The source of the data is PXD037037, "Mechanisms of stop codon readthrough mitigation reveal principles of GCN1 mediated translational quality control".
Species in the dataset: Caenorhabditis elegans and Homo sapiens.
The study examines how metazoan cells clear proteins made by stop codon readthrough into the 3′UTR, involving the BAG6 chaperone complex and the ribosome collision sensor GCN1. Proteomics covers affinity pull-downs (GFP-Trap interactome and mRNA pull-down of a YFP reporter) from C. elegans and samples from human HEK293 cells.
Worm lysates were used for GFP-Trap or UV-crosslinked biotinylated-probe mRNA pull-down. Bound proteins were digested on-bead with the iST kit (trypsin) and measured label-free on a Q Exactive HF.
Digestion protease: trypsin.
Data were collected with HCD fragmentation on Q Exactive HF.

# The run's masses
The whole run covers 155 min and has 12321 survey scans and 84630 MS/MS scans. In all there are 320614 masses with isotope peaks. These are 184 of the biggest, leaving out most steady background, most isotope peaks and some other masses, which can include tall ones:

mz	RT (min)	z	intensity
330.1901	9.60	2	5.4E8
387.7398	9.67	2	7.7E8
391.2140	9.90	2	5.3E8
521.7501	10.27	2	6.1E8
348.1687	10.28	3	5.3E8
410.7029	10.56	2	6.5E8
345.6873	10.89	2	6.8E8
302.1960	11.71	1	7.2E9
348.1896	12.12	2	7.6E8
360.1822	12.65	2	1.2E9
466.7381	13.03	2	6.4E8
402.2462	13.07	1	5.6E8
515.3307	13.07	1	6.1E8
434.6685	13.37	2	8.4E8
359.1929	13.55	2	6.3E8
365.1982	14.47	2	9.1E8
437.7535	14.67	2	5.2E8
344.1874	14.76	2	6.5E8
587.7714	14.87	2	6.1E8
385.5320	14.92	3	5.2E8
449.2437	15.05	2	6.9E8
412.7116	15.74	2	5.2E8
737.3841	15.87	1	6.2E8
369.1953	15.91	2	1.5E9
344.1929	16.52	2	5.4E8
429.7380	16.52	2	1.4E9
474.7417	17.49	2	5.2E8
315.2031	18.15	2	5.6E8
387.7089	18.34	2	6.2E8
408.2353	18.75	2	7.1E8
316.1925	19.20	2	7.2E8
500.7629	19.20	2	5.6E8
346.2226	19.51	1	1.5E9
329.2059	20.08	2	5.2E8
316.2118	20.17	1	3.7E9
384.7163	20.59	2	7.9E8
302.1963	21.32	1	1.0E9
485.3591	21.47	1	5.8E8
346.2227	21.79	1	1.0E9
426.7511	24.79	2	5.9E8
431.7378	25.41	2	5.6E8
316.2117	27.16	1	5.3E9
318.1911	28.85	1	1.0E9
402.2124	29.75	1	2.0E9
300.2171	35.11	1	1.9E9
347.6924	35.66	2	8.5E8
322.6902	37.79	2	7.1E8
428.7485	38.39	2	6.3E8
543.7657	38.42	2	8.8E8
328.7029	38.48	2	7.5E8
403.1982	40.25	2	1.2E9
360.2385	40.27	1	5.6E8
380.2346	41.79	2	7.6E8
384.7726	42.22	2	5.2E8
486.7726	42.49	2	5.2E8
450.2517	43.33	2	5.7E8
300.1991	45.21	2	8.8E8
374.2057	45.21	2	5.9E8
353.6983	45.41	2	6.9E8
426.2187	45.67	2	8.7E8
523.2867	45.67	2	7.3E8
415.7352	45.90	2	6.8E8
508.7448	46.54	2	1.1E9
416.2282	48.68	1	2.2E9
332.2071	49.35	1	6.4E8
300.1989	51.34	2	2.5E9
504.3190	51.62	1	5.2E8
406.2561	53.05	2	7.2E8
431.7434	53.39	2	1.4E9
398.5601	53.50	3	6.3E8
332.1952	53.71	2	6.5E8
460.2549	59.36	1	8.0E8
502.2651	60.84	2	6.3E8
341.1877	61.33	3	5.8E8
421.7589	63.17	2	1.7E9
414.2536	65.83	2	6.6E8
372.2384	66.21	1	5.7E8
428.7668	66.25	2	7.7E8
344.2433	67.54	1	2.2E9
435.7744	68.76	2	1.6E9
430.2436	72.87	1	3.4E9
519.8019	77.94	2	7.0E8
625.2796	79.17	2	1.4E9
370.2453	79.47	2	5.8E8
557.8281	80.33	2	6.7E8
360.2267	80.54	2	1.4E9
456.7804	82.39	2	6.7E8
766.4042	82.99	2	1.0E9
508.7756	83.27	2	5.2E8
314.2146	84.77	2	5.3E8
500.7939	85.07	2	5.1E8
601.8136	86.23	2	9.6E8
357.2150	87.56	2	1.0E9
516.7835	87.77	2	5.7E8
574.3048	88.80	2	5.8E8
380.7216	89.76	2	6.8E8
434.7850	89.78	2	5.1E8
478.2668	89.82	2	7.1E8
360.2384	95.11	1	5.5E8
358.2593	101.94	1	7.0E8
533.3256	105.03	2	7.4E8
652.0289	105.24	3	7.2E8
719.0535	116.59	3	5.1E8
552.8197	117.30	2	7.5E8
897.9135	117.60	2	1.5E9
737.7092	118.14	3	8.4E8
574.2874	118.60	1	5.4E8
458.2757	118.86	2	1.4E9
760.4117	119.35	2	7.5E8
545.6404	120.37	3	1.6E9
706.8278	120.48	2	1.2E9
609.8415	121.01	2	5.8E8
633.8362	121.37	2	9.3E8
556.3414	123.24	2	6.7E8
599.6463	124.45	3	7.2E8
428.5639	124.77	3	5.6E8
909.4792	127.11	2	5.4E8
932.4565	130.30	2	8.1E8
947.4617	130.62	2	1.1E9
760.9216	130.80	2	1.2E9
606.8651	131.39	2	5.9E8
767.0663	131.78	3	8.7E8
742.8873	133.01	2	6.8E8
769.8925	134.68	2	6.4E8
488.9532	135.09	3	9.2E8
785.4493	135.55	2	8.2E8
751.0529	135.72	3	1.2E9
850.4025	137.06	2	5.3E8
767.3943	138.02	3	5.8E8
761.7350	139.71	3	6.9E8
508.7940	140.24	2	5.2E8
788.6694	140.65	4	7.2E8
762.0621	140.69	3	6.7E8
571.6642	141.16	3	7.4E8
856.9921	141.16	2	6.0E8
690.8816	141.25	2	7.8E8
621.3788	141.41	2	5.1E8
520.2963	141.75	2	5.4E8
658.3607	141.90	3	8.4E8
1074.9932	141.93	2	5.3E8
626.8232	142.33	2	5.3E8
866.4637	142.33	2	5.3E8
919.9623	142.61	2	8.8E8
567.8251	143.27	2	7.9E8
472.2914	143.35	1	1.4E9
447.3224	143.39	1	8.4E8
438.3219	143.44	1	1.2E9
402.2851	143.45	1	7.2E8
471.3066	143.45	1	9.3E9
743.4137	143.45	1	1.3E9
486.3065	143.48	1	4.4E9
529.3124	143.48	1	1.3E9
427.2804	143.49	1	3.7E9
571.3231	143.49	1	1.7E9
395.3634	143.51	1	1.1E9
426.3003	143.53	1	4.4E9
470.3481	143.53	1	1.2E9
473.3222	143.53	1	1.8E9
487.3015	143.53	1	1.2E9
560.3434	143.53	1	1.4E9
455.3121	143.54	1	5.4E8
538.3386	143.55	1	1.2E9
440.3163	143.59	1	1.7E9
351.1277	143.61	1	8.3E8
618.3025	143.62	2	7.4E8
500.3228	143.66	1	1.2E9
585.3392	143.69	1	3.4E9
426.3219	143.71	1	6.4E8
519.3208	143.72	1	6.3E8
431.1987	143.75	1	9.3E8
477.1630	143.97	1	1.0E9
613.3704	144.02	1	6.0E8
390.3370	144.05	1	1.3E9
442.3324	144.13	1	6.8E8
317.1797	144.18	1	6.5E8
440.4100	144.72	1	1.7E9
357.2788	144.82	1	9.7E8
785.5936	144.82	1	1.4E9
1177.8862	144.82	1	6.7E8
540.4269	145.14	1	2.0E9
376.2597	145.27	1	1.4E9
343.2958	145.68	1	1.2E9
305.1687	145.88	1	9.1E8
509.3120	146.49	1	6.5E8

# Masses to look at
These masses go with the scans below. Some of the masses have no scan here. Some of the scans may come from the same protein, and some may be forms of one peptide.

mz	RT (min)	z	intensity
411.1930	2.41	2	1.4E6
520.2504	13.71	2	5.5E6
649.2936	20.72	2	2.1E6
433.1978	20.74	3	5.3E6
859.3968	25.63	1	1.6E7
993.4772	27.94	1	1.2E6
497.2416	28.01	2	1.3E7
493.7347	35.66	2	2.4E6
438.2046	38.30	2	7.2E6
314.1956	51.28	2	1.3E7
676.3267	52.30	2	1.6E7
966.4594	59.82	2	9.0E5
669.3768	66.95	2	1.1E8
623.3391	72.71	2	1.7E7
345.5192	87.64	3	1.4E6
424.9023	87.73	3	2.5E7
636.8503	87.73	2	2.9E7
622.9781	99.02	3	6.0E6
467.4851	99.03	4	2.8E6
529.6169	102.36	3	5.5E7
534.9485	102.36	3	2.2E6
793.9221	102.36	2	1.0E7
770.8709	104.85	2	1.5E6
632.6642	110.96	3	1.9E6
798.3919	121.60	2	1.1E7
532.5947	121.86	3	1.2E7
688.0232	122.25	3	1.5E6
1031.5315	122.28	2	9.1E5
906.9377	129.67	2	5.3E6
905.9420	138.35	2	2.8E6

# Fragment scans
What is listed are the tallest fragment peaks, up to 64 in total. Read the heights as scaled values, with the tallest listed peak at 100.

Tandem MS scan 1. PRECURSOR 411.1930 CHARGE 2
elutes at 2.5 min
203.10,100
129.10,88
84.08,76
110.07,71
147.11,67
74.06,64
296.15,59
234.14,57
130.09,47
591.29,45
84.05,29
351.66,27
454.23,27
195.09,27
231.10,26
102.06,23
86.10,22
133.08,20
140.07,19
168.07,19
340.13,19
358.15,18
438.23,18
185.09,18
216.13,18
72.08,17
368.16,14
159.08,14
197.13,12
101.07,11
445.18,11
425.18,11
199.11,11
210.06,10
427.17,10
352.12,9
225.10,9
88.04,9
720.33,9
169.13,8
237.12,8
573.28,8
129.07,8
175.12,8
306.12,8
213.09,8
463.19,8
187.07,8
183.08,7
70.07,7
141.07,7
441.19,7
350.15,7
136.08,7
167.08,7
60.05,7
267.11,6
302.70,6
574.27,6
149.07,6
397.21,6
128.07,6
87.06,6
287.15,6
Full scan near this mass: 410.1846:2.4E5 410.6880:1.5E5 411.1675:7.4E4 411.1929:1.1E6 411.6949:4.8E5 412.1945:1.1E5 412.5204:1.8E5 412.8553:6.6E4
Ion assignments: y_1 +K = 147.11, y_2 +S = 234.14, y_3 +Y = 397.21, y_4 +G = 454.23, y_5 +H = 591.29, y_5(2+) = 296.15, y_6 +E = 720.33, b_2 +TE = 231.10, b_3 +H = 368.16, b_4 +G = 425.18, y_1-18 = 129.10, y_1-17 = 130.09, y_2-18 = 216.13, y_5-18 = 573.28, y_5-17 = 574.27, y_5-18(2+) = 287.15, y_6-18(2+) = 351.66, b_2-18 = 213.09, b_3-18 = 350.15, a_1 = 74.06, a_2 = 203.10, int. HG = 195.09, int. EH = 267.11, int. HGY = 358.15, int. HGYS = 445.18, Imm-S = 60.05, Imm-E-18 = 84.05, Imm-K-17 = 84.08, Imm-E = 102.06, Imm-H = 110.07, Imm-Y = 136.08
Proposed peptides:
1. TEHGYSK | secure
From: Heat shock protein Hsp-16.1/Hsp-16.11 (hsp-16.1, P34696)

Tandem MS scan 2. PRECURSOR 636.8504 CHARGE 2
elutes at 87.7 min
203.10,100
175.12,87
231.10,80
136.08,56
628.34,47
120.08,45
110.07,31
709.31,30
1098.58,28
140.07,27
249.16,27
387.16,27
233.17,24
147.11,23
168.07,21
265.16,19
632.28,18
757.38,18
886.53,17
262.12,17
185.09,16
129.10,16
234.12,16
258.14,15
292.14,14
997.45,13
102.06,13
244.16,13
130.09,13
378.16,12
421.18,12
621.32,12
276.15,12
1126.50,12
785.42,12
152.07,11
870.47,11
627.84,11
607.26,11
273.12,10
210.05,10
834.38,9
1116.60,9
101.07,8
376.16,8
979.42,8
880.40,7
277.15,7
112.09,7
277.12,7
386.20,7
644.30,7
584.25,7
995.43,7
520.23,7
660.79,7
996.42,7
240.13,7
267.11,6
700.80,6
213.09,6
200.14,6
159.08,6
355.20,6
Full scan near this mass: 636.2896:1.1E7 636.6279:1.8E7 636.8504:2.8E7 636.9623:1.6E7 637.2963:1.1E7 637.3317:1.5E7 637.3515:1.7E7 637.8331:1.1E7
Ion assignments: y_1 +R = 175.12, y_8 = 886.53, y_10 +DD = 1116.60, b_3 +RDD = 387.16, b_6 +GSL = 644.30, b_7 +L = 757.38, b_8 +I = 870.47, b_10 +ID = 1098.58, y_2-17 = 273.12, y_3-17 = 386.20, p-18(2+) = 627.84, p-17(2+) = 628.34, int. GSL-18 = 240.13, int. GSL = 258.14, Imm-R-17 = 112.09
Proposed peptides:
1. RDDGSLLIIDR | secure
From: long-chain-fatty-acid--CoA ligase (acs-4, Q20121)
Probably co-isolated: TEFLPGHEYNLSDEEK (3+), giving y_1 = 147.11, b_2 = 231.10, y_2 = 276.15, b_3 = 378.16, y_4 = 520.23, y_5 = 607.26, y_7 = 834.38, y_8 = 997.45

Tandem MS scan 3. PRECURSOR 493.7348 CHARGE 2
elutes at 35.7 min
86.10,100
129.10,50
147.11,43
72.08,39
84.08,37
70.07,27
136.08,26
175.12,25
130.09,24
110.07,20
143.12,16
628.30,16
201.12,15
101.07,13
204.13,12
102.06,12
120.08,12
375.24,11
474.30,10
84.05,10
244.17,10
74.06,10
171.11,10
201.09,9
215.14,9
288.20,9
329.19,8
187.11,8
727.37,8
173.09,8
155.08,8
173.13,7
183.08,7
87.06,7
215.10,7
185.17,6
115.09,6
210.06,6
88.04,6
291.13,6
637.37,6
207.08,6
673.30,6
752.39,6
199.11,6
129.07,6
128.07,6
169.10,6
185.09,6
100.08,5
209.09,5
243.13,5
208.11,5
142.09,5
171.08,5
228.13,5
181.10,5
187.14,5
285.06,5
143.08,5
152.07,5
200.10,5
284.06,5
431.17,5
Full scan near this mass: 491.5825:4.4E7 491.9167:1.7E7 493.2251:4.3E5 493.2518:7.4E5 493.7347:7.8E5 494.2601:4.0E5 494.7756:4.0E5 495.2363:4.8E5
Ion assignments: y_1 +R = 175.12, y_3 +VT = 375.24, y_4 +V = 474.30, y_5 +Y = 637.37, y_6 +D = 752.39, b_2-64 = 171.08, a_2 = 207.08, Imm-V = 72.08, Imm-T = 74.06, Imm-D = 88.04, Imm-Y = 136.08
Proposed peptides:
1. M[Oxidation]SDYVVTR | secure
From: GLH-binding kinase 1 (kgb-1, O44408)

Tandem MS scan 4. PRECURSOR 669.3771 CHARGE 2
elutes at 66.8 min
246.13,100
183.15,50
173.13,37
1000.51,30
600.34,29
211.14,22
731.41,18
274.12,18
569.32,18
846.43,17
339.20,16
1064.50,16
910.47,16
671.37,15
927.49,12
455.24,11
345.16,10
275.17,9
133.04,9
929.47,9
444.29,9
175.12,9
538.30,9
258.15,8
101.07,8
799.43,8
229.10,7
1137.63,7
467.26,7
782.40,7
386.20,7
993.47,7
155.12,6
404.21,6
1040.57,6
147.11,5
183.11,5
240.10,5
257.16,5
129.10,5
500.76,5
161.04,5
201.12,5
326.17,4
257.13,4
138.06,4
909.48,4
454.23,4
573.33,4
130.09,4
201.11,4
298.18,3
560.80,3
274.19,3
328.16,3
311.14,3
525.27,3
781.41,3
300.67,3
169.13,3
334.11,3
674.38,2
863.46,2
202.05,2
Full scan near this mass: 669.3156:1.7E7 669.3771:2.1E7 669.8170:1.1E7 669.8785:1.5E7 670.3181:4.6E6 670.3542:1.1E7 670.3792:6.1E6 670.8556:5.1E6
Ion assignments: y_1 +K = 147.11, y_2 +Q = 275.17, y_3 +E = 404.21, y_5 +PV = 600.34, y_6 +A = 671.37, y_7 +Q = 799.43, y_8 +Q = 927.49, y_9 +I = 1040.57, y_10 +P = 1137.63, y_10(2+) = 569.32, b_2 +SI = 201.12, b_3 +P = 298.18, y_1-18 = 129.10, y_1-17 = 130.09, y_2-18 = 257.16, y_2-17 = 258.15, y_3-18 = 386.20, y_7-17 = 782.40, y_8-18 = 909.48, y_8-17 = 910.47, y_8-18(2+) = 455.24, y_10-17(2+) = 560.80, b_2-18 = 183.11, a_2 = 173.13, int. PVE = 326.17, int. QQA = 328.16, int. PIQ = 339.20, int. PVEQ = 454.23, int. PIQQ = 467.26, int. PIQQA = 538.30, Imm-Q = 101.07
Proposed peptides:
1. SIPIQQAPVEQK | secure
From: Heat shock protein Hsp-16.1/Hsp-16.11 (hsp-16.1, P34696)
Probably co-isolated: C[Carbamidomethyl]IAM[Oxidation]DGTEGLVR (2+), giving y_1 = 175.12, b_2 = 274.12, y_2 = 274.19, b_3 = 345.16, y_4 = 444.29, y_5 = 573.33, y_6 = 674.38, y_7 = 731.41, y_8 = 846.43, y_9 = 993.47, y_10 = 1064.50

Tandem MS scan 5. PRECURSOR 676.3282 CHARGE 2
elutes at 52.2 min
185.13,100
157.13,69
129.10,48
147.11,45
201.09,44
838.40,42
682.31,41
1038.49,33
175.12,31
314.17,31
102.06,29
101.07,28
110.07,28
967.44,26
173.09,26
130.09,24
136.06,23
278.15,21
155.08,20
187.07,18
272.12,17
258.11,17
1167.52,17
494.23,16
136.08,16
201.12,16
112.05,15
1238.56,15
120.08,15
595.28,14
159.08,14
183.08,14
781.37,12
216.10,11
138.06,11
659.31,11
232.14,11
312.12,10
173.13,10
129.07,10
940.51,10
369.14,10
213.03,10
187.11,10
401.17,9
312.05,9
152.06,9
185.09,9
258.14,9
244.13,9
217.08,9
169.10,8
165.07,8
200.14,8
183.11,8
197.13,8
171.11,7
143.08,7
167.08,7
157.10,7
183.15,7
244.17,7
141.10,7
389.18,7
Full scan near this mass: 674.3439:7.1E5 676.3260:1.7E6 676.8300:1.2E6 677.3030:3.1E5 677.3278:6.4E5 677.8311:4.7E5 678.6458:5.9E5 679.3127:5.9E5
Ion assignments: y_1 +K = 147.11, y_2 +M = 278.15, y_4 +SE = 494.23, y_5 +T = 595.28, y_6 +S = 682.31, y_7 +V = 781.37, y_8 +G = 838.40, y_9 +E = 967.44, y_10 +A = 1038.49, y_11 +E = 1167.52, y_12 +A = 1238.56, b_2 +IA = 185.13, b_3 +E = 314.17, y_1-18 = 129.10, y_1-17 = 130.09, y_3-18 = 389.18, a_2 = 157.13, int. GV = 157.10, int. EG-28 = 159.08, int. VS-18 = 169.10, int. AE-28 = 173.09, int. AE-18 = 183.08, int. EG = 187.07, int. VS = 187.11, int. AE = 201.09, int. SE = 217.08, int. GVS = 244.13, int. AEG = 258.11, int. AEA = 272.12, int. AEAE = 401.17, Imm-E = 102.06
Proposed peptides:
1. IAEAEGVSTSEMK | secure
From: long-chain-fatty-acid--CoA ligase (acs-4, Q20121)

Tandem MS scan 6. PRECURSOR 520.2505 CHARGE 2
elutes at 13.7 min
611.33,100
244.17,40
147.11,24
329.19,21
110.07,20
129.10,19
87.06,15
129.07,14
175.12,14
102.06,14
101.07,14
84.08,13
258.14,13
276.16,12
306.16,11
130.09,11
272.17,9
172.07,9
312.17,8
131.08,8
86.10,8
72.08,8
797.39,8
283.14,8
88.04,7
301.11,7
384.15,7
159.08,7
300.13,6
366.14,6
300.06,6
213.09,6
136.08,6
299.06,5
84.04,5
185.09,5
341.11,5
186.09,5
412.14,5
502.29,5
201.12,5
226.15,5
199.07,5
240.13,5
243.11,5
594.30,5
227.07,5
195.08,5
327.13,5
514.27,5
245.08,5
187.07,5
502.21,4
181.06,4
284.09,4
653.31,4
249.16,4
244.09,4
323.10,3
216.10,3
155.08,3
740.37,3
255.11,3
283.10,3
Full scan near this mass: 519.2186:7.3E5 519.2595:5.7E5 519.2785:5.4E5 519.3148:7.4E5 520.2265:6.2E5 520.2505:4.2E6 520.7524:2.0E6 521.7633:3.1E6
Ion assignments: y_1 +R = 175.12, y_3 +PG = 329.19, y_5 +GQ = 514.27, y_6 +P = 611.33, y_6(2+) = 306.16, y_7 +E = 740.37, y_8 +G = 797.39, b_2 +GA = 129.07, b_3 +N = 243.11, b_4 +G = 300.13, y_3-17 = 312.17, y_6-17 = 594.30, b_4-17 = 283.10, b_5-17 = 412.14, a_2 = 101.07, int. PGQ = 283.14, int. NGE = 301.11, Imm-E-18 = 84.04, Imm-N = 87.06, Imm-E = 102.06
Proposed peptides:
1. GANGEPGQPGR | secure
From: Nematode cuticle collagen N-terminal domain-containing protein (col-119, Q18799)

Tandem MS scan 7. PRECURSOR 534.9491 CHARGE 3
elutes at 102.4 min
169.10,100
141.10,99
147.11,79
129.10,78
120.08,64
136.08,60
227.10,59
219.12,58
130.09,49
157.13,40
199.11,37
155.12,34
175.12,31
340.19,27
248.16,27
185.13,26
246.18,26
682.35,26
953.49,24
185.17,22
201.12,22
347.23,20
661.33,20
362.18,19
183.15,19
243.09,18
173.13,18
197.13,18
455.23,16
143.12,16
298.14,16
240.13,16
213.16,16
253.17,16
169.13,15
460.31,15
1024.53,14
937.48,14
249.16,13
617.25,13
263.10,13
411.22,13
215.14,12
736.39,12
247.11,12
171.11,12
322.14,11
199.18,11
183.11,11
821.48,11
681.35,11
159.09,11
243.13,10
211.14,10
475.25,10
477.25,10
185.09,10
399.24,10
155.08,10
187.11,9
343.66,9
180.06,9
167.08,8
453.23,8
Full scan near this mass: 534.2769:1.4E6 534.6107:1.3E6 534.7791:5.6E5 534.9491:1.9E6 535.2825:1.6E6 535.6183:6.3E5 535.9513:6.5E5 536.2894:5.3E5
Ion assignments: y_1 +K = 147.11, y_7 = 953.49, y_7(2+) = 477.25, y_8 +A = 1024.53, y_11(2+) +PEL = 682.35, b_2 +AP = 169.10, b_3 +A = 240.13, y_1-18 = 129.10, y_1-17 = 130.09, a_2 = 141.10, int. APE = 298.14, int. PEL = 340.19, int. APEL = 411.22, Imm-F = 120.08
Proposed peptides:
1. APAPELAP[Oxidation]FRDQFK | outside chance
From: long-chain-fatty-acid--CoA ligase (acs-4, Q20121), if the peptide is right

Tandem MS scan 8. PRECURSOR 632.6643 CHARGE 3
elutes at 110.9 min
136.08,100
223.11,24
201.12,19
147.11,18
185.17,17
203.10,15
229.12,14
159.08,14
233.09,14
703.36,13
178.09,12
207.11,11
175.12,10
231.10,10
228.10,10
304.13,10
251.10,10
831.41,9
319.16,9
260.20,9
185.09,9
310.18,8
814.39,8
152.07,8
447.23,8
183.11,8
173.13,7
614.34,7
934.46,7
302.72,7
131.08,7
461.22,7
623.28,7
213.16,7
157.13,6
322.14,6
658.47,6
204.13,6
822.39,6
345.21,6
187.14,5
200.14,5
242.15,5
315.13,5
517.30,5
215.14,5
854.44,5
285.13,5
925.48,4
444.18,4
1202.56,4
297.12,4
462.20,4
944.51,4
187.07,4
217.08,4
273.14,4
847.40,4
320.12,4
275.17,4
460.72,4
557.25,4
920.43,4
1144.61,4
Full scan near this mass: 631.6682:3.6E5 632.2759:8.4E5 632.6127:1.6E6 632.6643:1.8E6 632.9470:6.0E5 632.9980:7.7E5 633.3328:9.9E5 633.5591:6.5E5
Ion assignments: y_1 +K = 147.11, y_2 +L = 260.20, y_4 +QE = 517.30, y_6 +GE = 703.36, y_7 +Q = 831.41, y_8 +I = 944.51, y_10 +LS = 1144.61, b_2 +IN[Deamidated] = 229.12, y_7-17 = 814.39, b_9-18 = 934.46, a_2 = 201.12
Proposed peptides:
1. IN[Deamidated]LDGHTLSIQGEQELK | secure
From: Heat shock protein Hsp-16.1/Hsp-16.11 (hsp-16.1, P34696)

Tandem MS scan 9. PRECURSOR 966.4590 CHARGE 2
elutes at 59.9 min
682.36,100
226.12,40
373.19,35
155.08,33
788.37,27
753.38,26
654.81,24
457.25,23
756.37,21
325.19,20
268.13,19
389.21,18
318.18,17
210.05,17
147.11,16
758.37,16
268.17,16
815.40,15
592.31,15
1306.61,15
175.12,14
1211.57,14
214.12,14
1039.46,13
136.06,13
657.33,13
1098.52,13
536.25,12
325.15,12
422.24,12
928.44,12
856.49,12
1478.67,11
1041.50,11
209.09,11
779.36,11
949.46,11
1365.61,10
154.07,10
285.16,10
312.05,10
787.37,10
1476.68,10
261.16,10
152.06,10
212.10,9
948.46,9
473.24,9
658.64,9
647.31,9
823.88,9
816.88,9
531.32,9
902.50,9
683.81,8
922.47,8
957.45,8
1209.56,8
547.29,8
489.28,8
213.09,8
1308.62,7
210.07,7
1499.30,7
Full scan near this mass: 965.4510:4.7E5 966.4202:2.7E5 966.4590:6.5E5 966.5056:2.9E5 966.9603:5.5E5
Ion assignments: nothing assigned
Proposed peptides: no peptide assigned

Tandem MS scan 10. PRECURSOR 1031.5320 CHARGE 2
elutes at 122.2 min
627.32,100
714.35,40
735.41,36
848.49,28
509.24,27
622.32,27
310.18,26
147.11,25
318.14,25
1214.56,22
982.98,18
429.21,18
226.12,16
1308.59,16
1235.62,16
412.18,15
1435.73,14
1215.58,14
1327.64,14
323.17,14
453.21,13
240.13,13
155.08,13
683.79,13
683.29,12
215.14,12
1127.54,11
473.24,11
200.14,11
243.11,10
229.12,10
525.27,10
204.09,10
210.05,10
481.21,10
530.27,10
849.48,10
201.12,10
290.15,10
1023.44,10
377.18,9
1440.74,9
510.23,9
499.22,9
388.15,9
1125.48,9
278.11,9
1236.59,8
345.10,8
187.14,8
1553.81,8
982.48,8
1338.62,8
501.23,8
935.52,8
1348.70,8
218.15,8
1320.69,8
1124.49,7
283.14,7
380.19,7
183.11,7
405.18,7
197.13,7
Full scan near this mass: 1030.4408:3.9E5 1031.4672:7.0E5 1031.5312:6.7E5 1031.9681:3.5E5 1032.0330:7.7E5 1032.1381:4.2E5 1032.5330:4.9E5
Ion assignments: y_1 +K = 147.11, y_2 +Y = 310.18, y_3 +Y = 473.24, y_4 +G = 530.27, y_5 +P = 627.32, y_6 +S = 714.35, y_10 = 1127.54, y_11 +S = 1214.56, y_12 +I = 1327.64, y_13 +L = 1440.74, y_14 +I = 1553.81, b_3 +PPQ = 323.17, b_4 +G = 380.19, b_5 +E = 509.24, b_6 +I = 622.32, b_7 +L = 735.41, b_8 +I = 848.49, b_9 +S = 935.52, b_12 +GEN = 1235.62, b_13 +I = 1348.70, b_14 +S = 1435.73, int. PG = 155.08, int. IS-18 = 183.11, int. IS = 201.12, int. PQ = 226.12, int. PQG = 283.14, int. PGY = 318.14, int. SGEN = 388.15, int. SPGY = 405.18, int. PQGE = 412.18, int. PGYY = 481.21, int. PQGEI = 525.27
Proposed peptides:
1. PPQGEILISGENISPGYYK | secure
From: long-chain-fatty-acid--CoA ligase (acs-4, Q20121)

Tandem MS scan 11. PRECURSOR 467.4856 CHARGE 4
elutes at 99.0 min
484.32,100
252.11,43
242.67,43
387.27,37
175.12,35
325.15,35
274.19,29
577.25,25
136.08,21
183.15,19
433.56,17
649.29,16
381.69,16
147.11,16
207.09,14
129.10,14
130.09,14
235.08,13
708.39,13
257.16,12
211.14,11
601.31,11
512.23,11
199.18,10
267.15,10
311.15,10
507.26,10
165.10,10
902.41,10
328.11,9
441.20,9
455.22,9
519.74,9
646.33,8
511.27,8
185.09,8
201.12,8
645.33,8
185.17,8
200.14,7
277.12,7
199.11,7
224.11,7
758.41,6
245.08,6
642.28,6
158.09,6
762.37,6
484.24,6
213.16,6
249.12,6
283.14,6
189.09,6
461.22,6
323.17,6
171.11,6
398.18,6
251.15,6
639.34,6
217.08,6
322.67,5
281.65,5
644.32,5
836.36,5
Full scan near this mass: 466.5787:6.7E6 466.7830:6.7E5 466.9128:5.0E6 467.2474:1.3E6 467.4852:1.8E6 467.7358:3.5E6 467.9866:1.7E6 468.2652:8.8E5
Ion assignments: y_1 +R = 175.12, y_2 +V = 274.19, y_3 +I = 387.27, y_4 +P = 484.32, y_4(2+) = 242.67, b_2 +HN = 252.11, b_4 +PY = 512.23, b_5 +H = 649.29, b_5(2+) = 325.15, b_6 +L = 762.37, b_6(2+) = 381.69, b_7(2+) +F = 455.22, b_8(2+) +E = 519.74, b_9(2+) +D = 577.25, y_1-17 = 158.09, y_2-17 = 257.16, y_10-17(2+) = 601.31, b_2-17 = 235.08, a_2 = 224.11, int. TP-28 = 171.11, int. PI-28 = 183.15, int. IV-28 = 185.17, int. TP = 199.11, int. PI = 211.14, int. IV = 213.16, int. ED-28 = 217.08, int. ED = 245.08, int. FE-28 = 249.12, int. HL = 251.15, int. FE = 277.12, int. PYH = 398.18, int. PYHL = 511.27, Imm-Y = 136.08
Proposed peptides:
1. HNPYHLFEDETPIVR | secure
From: Ribosome production factor 2 homolog (Y54E10A.10, Q9N3F0)

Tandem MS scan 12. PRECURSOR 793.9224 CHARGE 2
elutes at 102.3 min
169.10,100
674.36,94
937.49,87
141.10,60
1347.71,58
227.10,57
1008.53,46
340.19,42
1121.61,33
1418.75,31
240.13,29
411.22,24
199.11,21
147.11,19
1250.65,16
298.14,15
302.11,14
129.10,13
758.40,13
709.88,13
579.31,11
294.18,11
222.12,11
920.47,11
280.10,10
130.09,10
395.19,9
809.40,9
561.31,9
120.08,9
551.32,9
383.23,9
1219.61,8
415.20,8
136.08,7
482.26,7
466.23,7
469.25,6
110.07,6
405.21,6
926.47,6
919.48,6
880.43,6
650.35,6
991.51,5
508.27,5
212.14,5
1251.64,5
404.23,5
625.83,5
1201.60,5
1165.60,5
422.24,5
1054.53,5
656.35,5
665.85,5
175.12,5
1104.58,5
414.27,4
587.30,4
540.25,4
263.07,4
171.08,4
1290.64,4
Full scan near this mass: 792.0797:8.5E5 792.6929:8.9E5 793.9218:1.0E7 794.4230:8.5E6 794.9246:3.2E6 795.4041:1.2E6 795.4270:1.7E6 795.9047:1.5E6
Ion assignments: y_1 +K = 147.11, y_2 +F = 294.18, y_3 +Q = 422.24, y_7 = 937.49, y_7(2+) = 469.25, y_8 +A = 1008.53, y_9 +L = 1121.61, y_9(2+) = 561.31, y_10 +E = 1250.65, y_10(2+) = 625.83, y_11 +P = 1347.71, y_11(2+) = 674.36, y_12 +A = 1418.75, y_12(2+) = 709.88, y_13(2+) +P = 758.40, b_2 +AP = 169.10, b_3 +A = 240.13, b_5 +PE = 466.23, b_6 +L = 579.31, b_7 +A = 650.35, b_11 = 1165.60, y_1-18 = 129.10, y_1-17 = 130.09, y_3-18 = 404.23, y_3-17 = 405.21, y_7-18 = 919.48, y_7-17 = 920.47, y_8-17 = 991.51, y_9-17 = 1104.58, y_11-17(2+) = 665.85, b_3-18 = 222.12, a_2 = 141.10, a_3 = 212.14, a_6 = 551.32, int. PE-28 = 199.11, int. PE = 227.10, int. APE = 298.14, int. PEL = 340.19, int. PAPE = 395.19, int. APEL = 411.22, int. PAPEL = 508.27, Imm-F = 120.08
Proposed peptides:
1. APAPELAPFRDQFK | secure
From: long-chain-fatty-acid--CoA ligase (acs-4, Q20121)

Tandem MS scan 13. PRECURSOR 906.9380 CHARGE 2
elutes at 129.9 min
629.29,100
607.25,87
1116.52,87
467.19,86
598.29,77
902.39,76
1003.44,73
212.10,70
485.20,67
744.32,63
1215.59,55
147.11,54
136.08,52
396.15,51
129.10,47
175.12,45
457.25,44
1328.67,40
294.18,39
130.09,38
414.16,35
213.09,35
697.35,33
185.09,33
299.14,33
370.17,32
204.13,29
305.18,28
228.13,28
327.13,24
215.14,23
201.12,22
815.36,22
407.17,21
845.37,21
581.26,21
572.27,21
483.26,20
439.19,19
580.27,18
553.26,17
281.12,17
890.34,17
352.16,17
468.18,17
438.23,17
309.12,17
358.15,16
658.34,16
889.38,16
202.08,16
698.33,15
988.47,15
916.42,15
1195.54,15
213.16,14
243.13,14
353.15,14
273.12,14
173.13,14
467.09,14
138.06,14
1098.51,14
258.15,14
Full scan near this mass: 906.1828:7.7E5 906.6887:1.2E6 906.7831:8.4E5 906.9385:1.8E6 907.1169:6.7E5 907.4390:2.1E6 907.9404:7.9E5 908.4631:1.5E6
Ion assignments: y_1 +K = 147.11, y_2 +F = 294.18, y_4 +DY = 572.27, y_5 +G = 629.29, y_6 +N[Deamidated] = 744.32, y_7 +T = 845.37, y_8 +G = 902.39, y_9 +T = 1003.44, y_10 +L = 1116.52, y_11 +V = 1215.59, y_12 +L = 1328.67, b_2 +DP = 213.09, b_3 +N = 327.13, b_4 +S = 414.16, b_5 +A = 485.20, b_6 +L = 598.29, b_7 +V = 697.35, y_1-18 = 129.10, y_1-17 = 130.09, y_10-18 = 1098.51, b_3-18 = 309.12, b_4-18 = 396.15, b_5-18 = 467.19, b_6-18 = 580.27, b_6-17 = 581.26, a_2 = 185.09, a_3 = 299.14, int. NS = 202.08, int. PN = 212.10, int. LV = 213.16, int. LT = 215.14, int. NSA = 273.12, int. PNSA = 370.17, int. PNSAL = 483.26, Imm-Y = 136.08
Proposed peptides:
1. DPNSALVLTGTN[Deamidated]GDYFK | secure
From: Uncharacterized protein C03F11.3 (C03F11.3, Q11124)

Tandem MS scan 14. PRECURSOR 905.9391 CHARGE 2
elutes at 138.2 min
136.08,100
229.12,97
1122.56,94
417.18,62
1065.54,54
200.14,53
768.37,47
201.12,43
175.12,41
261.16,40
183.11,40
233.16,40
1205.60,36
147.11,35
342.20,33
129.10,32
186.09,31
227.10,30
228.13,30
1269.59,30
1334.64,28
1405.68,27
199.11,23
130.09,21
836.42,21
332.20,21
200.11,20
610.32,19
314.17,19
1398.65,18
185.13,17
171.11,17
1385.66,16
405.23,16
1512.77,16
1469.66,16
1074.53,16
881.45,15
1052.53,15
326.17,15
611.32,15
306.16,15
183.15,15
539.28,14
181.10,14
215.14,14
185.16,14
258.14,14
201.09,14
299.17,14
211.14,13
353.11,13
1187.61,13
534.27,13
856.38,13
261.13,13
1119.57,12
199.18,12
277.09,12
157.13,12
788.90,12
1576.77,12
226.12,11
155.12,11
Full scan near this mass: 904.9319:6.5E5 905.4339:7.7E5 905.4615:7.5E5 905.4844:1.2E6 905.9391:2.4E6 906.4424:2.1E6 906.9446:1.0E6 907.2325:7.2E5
Ion assignments: y_1 +R = 175.12, y_2 +M = 306.16, y_3 +V = 405.23, y_4 +E = 534.27, y_6 +SF = 768.37, y_7 +I = 881.45, y_9 +PS = 1065.54, y_10 +G = 1122.56, y_11 +M[Oxidation] = 1269.59, y_12 +E = 1398.65, y_13 +A = 1469.66, b_2 +VE = 229.12, b_3 +L = 342.20, y_11-64 = 1205.60, y_12-64 = 1334.64, y_13-64 = 1405.68, a_2 = 201.12, int. ELA = 314.17
Proposed peptides:
1. VELAEM[Oxidation]GPSISFEVMR | secure
From: Ribosome production factor 2 homolog (Y54E10A.10, Q9N3F0)

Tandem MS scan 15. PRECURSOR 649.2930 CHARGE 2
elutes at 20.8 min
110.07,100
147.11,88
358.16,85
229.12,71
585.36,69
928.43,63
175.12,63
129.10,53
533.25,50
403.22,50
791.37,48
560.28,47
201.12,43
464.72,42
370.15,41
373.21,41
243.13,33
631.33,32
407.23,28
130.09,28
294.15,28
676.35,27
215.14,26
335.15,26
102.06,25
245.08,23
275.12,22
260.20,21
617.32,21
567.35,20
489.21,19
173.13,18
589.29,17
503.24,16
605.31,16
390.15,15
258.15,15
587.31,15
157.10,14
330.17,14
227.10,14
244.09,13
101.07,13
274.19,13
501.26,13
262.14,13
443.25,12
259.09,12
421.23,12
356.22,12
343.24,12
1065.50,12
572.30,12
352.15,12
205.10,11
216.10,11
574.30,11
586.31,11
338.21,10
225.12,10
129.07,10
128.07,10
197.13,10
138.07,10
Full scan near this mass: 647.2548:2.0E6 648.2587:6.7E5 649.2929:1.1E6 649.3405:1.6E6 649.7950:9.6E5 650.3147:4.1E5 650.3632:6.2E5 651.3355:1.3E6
Ion assignments: y_1 +R = 175.12, y_2 +C[Carbamidomethyl] = 335.15, y_5 +IVE = 676.35, y_6 +D = 791.37, y_7 +H = 928.43, y_7(2+) = 464.72, y_8 +H = 1065.50, y_8(2+) = 533.25, b_3 +TMH = 370.15, y_5-17(2+) = 330.17, b_3-18 = 352.15, b_4-18 = 489.21, a_2 = 205.10, int. HHD = 390.15, Imm-E = 102.06, Imm-H = 110.07
Proposed peptides:
1. TMHHDIVEC[Carbamidomethyl]R | secure
From: Nematode cuticle collagen N-terminal domain-containing protein (col-119, Q18799)

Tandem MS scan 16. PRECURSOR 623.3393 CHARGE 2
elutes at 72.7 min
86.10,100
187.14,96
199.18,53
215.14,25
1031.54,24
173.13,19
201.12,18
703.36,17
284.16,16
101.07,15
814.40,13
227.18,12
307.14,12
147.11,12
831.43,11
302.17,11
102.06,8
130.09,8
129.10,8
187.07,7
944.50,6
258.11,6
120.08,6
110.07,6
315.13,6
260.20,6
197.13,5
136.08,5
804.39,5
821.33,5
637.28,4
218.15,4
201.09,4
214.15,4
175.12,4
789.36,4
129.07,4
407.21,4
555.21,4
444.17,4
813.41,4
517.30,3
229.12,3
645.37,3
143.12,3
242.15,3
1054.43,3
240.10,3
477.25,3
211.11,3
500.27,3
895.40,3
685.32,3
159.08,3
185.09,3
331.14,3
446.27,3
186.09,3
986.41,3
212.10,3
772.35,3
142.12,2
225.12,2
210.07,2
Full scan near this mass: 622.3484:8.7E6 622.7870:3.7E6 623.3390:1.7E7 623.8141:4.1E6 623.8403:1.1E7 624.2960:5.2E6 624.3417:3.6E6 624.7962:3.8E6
Against scan 8, the neutral mass is about 650.31 Da lighter. The peaks in common include scan 8's y_1, y_2, y_4, y_6, y_7 and y_8.
Ion assignments: y_1 +K = 147.11, y_2 +L = 260.20, y_4 +QE = 517.30, y_6 +GE = 703.36, y_7 +Q = 831.43, y_8 +I = 944.50, y_9 +S = 1031.54, b_2 +TL = 215.14, b_3 +S = 302.17, y_1-18 = 129.10, y_1-17 = 130.09, y_4-17 = 500.27, y_7-18 = 813.41, y_7-17 = 814.40, y_7-18(2+) = 407.21, b_2-18 = 197.13, b_3-18 = 284.16, a_2 = 187.14, int. GE-28 = 159.08, int. LS-28 = 173.13, int. QG = 186.09, int. GE = 187.07, int. LS = 201.12, int. IQ-28 = 214.15, int. EQ-18 = 240.10, int. IQ = 242.15, int. EQ = 258.11, int. QGE = 315.13, int. GEQE = 444.17, Imm-L/I = 86.10, Imm-Q = 101.07, Imm-E = 102.06
Proposed peptides:
1. TLSIQGEQELK | secure
From: Heat shock protein Hsp-16.1/Hsp-16.11 (hsp-16.1, P34696) (or a close relative)

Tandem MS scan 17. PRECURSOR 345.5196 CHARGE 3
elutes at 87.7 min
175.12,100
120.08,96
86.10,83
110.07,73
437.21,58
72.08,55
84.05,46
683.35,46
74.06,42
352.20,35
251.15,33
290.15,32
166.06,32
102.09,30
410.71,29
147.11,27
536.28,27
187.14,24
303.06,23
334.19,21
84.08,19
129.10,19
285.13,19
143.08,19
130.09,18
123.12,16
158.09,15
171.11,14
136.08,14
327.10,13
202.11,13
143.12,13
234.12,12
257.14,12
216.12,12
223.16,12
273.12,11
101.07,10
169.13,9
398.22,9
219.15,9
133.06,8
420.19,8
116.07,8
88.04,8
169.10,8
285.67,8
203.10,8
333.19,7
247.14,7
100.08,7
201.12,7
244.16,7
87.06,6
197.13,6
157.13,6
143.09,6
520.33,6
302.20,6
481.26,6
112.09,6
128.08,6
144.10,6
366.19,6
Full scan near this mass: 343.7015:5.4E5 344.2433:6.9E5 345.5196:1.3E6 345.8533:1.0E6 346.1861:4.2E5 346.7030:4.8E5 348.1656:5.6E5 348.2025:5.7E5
Ion assignments: y_1 +R = 175.12, y_2 +D = 290.15, y_3 +F = 437.21, y_4 +V = 536.28, y_5 +F = 683.35, y_6(2+) +H = 410.71, b_3 +TIH = 352.20, y_1-17 = 158.09, y_2-17 = 273.12, y_3-17 = 420.19, b_2-18 = 197.13, b_3-18 = 334.19, b_4-18 = 481.26, a_1 = 74.06, a_2 = 187.14, int. FV-28 = 219.15, int. IH-28 = 223.16, int. FV = 247.14, int. IH = 251.15, int. HF-28 = 257.14, int. HF = 285.13, int. IHF = 398.22, Imm-V = 72.08, Imm-L/I = 86.10, Imm-D = 88.04, Imm-H = 110.07, Imm-R-17 = 112.09, Imm-F = 120.08
Proposed peptides:
1. TIHFVFDR | secure
From: Uncharacterized protein C03F11.3 (C03F11.3, Q11124)

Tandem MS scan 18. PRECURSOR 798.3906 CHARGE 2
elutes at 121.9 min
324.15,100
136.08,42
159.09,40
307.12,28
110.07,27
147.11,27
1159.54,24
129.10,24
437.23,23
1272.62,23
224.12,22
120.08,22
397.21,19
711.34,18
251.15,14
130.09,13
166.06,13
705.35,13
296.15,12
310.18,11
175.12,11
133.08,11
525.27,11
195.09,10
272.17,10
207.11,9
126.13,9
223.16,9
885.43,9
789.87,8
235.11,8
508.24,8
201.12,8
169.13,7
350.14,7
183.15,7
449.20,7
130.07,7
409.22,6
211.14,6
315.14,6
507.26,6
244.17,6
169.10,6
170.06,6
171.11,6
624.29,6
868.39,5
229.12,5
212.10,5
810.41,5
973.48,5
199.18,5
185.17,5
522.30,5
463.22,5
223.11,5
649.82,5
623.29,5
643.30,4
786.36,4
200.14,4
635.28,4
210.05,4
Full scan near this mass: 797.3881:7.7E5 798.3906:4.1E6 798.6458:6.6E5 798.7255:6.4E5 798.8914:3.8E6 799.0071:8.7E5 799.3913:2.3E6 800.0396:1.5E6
Ion assignments: y_1 +K = 147.11, y_2 +Y = 310.18, y_3 +S = 397.21, y_4 +Q = 525.27, y_5 +W = 711.34, y_6 +V = 810.41, y_7 +Y = 973.48, y_9 +GE = 1159.54, y_10 +L = 1272.62, y_11(2+) +H = 705.35, b_2 +WH = 324.15, b_3 +L = 437.23, b_5 +GE = 623.29, b_6 +Y = 786.36, b_7 +V = 885.43, y_1-18 = 129.10, y_1-17 = 130.09, y_4-18 = 507.26, y_4-17 = 508.24, a_2 = 296.15, p-17(2+) = 789.87, int. LG = 171.11, int. HL-28 = 223.16, int. HL = 251.15, int. GEY = 350.14, int. GEYV = 449.20, int. LGEY = 463.22, Imm-H = 110.07, Imm-Y = 136.08, Imm-W = 159.09
Proposed peptides:
1. WHLGEYVWQSYK | secure
From: long-chain-fatty-acid--CoA ligase (acs-4, Q20121)

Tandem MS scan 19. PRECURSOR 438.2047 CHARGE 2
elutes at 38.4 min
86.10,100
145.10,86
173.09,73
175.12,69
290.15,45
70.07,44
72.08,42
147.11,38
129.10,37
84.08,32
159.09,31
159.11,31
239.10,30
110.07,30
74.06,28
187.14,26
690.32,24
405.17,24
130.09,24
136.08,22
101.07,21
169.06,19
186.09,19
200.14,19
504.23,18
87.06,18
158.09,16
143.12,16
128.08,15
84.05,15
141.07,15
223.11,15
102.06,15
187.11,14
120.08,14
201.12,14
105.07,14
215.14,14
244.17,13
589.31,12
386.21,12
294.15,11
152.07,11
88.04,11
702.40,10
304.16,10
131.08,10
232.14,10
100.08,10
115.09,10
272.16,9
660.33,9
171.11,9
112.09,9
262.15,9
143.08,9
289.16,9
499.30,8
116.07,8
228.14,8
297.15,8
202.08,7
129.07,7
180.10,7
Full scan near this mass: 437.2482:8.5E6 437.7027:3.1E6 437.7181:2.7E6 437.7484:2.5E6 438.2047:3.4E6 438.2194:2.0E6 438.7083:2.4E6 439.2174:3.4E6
Ion assignments: y_1 +R = 175.12, y_2 +D = 290.15, y_3 +D = 405.17, y_5 +WV = 690.32, b_2 +AN = 186.09, b_2-17 = 169.06, a_2 = 158.09, Imm-V = 72.08, Imm-N = 87.06, Imm-D = 88.04, Imm-R-17 = 112.09, Imm-W = 159.09
Proposed peptides:
1. ANWVDDR | favoured
From: long-chain-fatty-acid--CoA ligase (acs-4, Q20121), if the peptide is right

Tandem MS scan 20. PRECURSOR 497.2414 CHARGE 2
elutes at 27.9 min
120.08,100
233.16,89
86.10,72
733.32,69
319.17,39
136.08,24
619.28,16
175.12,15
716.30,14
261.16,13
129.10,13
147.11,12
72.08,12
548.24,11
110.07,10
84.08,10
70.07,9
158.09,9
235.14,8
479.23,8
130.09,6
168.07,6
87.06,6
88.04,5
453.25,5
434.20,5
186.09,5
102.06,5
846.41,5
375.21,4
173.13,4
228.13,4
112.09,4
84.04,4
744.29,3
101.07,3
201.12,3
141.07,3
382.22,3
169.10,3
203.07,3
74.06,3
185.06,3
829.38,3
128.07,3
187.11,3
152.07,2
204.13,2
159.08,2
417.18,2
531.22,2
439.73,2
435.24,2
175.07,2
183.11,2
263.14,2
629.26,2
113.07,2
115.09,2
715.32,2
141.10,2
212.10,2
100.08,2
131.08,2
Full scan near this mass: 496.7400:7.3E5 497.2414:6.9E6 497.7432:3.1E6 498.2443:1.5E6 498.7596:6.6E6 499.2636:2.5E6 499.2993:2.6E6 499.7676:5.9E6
Ion assignments: y_1 +R = 175.12, y_3 +GS = 319.17, y_4 +D = 434.20, y_5 +N = 548.24, y_6 +A = 619.28, y_7 +N = 733.32, y_8 +I = 846.41, b_2 +FI = 261.16, b_3 +N = 375.21, y_1-17 = 158.09, y_4-17 = 417.18, y_5-17 = 531.22, y_7-17 = 716.30, y_8-17 = 829.38, a_2 = 233.16, int. NA = 186.09, int. IN = 228.13, Imm-L/I = 86.10, Imm-N = 87.06, Imm-D = 88.04, Imm-R-17 = 112.09, Imm-F = 120.08
Proposed peptides:
1. FINANDGSR | secure
From: MIR domain-containing protein (CELE_R12E2.13, O61793)

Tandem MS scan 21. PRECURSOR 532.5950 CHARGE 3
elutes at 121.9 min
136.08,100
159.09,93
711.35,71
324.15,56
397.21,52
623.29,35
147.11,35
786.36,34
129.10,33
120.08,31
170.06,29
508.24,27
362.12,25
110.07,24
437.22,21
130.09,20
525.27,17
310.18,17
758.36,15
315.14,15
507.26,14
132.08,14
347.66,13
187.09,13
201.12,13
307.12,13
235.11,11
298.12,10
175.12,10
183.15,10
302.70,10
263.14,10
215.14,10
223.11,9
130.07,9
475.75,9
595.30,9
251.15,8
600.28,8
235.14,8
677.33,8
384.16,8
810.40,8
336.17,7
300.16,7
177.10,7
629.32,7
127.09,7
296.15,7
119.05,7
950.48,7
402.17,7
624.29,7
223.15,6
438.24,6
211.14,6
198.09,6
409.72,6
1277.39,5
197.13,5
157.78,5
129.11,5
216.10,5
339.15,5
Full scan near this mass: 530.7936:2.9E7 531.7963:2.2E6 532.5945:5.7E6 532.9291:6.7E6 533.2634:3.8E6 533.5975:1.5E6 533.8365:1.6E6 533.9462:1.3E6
The same neutral mass as scan 18, in a different charge state and at about the same time. Shared peaks include that scan's b_2, b_5, b_6, y_1, y_2, y_3, y_4 and y_5.
Ion assignments: y_1 +K = 147.11, y_2 +Y = 310.18, y_3 +S = 397.21, y_4 +Q = 525.27, y_4(2+) = 263.14, y_5 +W = 711.35, b_2 +WH = 324.15, b_5 +LGE = 623.29, b_6 +Y = 786.36, y_1-18 = 129.10, y_1-17 = 130.09, y_4-18 = 507.26, y_4-17 = 508.24, y_5-17(2+) = 347.66, a_2 = 296.15, a_5 = 595.30, a_6 = 758.36, int. QS-18 = 198.09, int. QS = 216.10, int. HL-28 = 223.15, int. HL = 251.15, int. LGE = 300.16, int. WQ = 315.14, int. WQS = 402.17, Imm-H = 110.07, Imm-Y = 136.08, Imm-W = 159.09
Proposed peptides:
1. WHLGEYVWQSYK | secure
From: long-chain-fatty-acid--CoA ligase (acs-4, Q20121)

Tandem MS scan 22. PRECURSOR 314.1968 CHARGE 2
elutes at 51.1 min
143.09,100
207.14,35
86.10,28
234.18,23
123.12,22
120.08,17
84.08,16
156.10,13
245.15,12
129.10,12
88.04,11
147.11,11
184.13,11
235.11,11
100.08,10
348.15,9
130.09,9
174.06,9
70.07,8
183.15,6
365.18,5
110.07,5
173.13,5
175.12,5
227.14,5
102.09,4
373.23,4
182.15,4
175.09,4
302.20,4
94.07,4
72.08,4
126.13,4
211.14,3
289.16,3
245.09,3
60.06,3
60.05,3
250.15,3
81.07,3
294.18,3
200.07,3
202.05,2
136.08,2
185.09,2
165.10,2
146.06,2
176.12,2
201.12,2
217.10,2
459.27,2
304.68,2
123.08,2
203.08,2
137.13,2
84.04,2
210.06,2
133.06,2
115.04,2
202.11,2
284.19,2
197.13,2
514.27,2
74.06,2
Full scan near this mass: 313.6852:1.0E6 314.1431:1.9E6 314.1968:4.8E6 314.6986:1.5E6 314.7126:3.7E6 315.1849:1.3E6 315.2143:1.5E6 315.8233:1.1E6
Ion assignments: nothing assigned
Proposed peptides: no peptide assigned

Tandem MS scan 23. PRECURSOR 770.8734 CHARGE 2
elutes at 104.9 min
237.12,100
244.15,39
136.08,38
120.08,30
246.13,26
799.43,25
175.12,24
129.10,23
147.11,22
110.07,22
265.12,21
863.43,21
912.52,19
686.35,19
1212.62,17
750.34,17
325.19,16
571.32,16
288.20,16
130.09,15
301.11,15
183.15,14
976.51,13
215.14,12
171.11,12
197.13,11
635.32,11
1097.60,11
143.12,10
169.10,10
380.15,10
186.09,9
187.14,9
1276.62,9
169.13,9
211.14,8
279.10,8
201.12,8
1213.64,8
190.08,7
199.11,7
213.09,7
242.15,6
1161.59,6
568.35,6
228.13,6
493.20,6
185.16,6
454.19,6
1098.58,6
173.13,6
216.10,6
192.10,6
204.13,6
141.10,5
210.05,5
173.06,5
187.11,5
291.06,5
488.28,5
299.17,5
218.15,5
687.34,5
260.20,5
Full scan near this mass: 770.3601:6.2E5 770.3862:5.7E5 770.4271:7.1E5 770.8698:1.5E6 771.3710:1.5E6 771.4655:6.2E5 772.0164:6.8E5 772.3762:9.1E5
Ion assignments: y_1 +R = 175.12, y_2 +L = 288.20, y_4 +AE = 488.28, y_5 +M[Oxidation] = 635.32, y_6 +D = 750.34, y_7 +L = 863.43, y_8 +L = 976.51, y_10 +GQ = 1161.59, y_11 +D = 1276.62, b_2 +TY = 265.12, b_3 +D = 380.15, y_5-64 = 571.32, y_6-64 = 686.35, y_7-64 = 799.43, y_8-64 = 912.52, y_10-64 = 1097.60, y_11-64 = 1212.62, a_2 = 237.12, int. GQL = 299.17, int. DGQ = 301.11, Imm-Y = 136.08
Proposed peptides:
1. TYDGQLLDM[Oxidation]AELR | secure
From: Ribosome production factor 2 homolog (Y54E10A.10, Q9N3F0)

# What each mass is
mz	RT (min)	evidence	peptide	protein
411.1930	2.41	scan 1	TEHGYSK	hsp-16.1
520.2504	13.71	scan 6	GANGEPGQPGR	col-119
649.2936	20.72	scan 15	TMHHDIVEC[Carbamidomethyl]R	col-119
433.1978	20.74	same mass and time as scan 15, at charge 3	TMHHDIVEC[Carbamidomethyl]R	col-119
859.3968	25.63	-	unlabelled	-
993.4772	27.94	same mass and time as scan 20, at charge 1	FINANDGSR	MIR domain-containing protein (O61793)
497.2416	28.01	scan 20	FINANDGSR	MIR domain-containing protein (O61793)
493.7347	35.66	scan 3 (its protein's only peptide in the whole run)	M[Oxidation]SDYVVTR	kgb-1 (rests on one peptide)
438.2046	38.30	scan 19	ANWVDDR (uncertain)	acs-4, if the peptide is right
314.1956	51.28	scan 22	unlabelled	-
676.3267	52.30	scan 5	IAEAEGVSTSEMK	acs-4
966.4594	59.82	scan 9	unlabelled	-
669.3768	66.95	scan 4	SIPIQQAPVEQK	hsp-16.1
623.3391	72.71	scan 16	TLSIQGEQELK	hsp-16.1 (or a close relative)
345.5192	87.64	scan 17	TIHFVFDR	C03F11.3
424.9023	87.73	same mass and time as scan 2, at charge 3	RDDGSLLIIDR	acs-4
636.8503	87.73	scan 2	RDDGSLLIIDR	acs-4
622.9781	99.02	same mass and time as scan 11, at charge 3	HNPYHLFEDETPIVR	Y54E10A.10
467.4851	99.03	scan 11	HNPYHLFEDETPIVR	Y54E10A.10
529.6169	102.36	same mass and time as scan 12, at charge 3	APAPELAPFRDQFK	acs-4
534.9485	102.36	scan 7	APAPELAP[Oxidation]FRDQFK (only a guess)	acs-4, if the peptide is right
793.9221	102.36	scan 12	APAPELAPFRDQFK	acs-4
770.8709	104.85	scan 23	TYDGQLLDM[Oxidation]AELR	Y54E10A.10
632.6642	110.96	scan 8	IN[Deamidated]LDGHTLSIQGEQELK	hsp-16.1
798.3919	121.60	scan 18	WHLGEYVWQSYK	acs-4
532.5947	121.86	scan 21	WHLGEYVWQSYK	acs-4
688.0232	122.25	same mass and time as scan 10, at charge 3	PPQGEILISGENISPGYYK	acs-4
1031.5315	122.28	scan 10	PPQGEILISGENISPGYYK	acs-4
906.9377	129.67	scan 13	DPNSALVLTGTN[Deamidated]GDYFK	C03F11.3
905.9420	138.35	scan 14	VELAEM[Oxidation]GPSISFEVMR	Y54E10A.10

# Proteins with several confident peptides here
- Scans 1, 4, 8 and 16: 4 peptides of Heat shock protein Hsp-16.1/Hsp-16.11 (hsp-16.1, P34696). These scans cover residues 66-89 and 131-142 of its 145 residues. 1 of the peptides could also come from a close relative.
- Scans 2, 5, 10, 12, 18 and 21: 5 peptides of long-chain-fatty-acid--CoA ligase (acs-4, Q20121). These scans cover residues 134-145, 251-264, 531-549, 576-586 and 642-654 of its 731 residues. Scans 7 and 19 may belong here too.
- Scans 6 and 15: 2 peptides of Nematode cuticle collagen N-terminal domain-containing protein (col-119, Q18799). These scans cover residues 45-54 and 239-249 of its 289 residues.
- Scans 11, 14 and 23: 3 peptides of Ribosome production factor 2 homolog (Y54E10A.10, Q9N3F0). These scans cover residues 63-77, 105-117 and 210-225 of its 297 residues.
- Scans 13 and 17: 2 peptides of Uncharacterized protein C03F11.3 (C03F11.3, Q11124). These scans cover residues 321-337 and 356-363 of its 563 residues.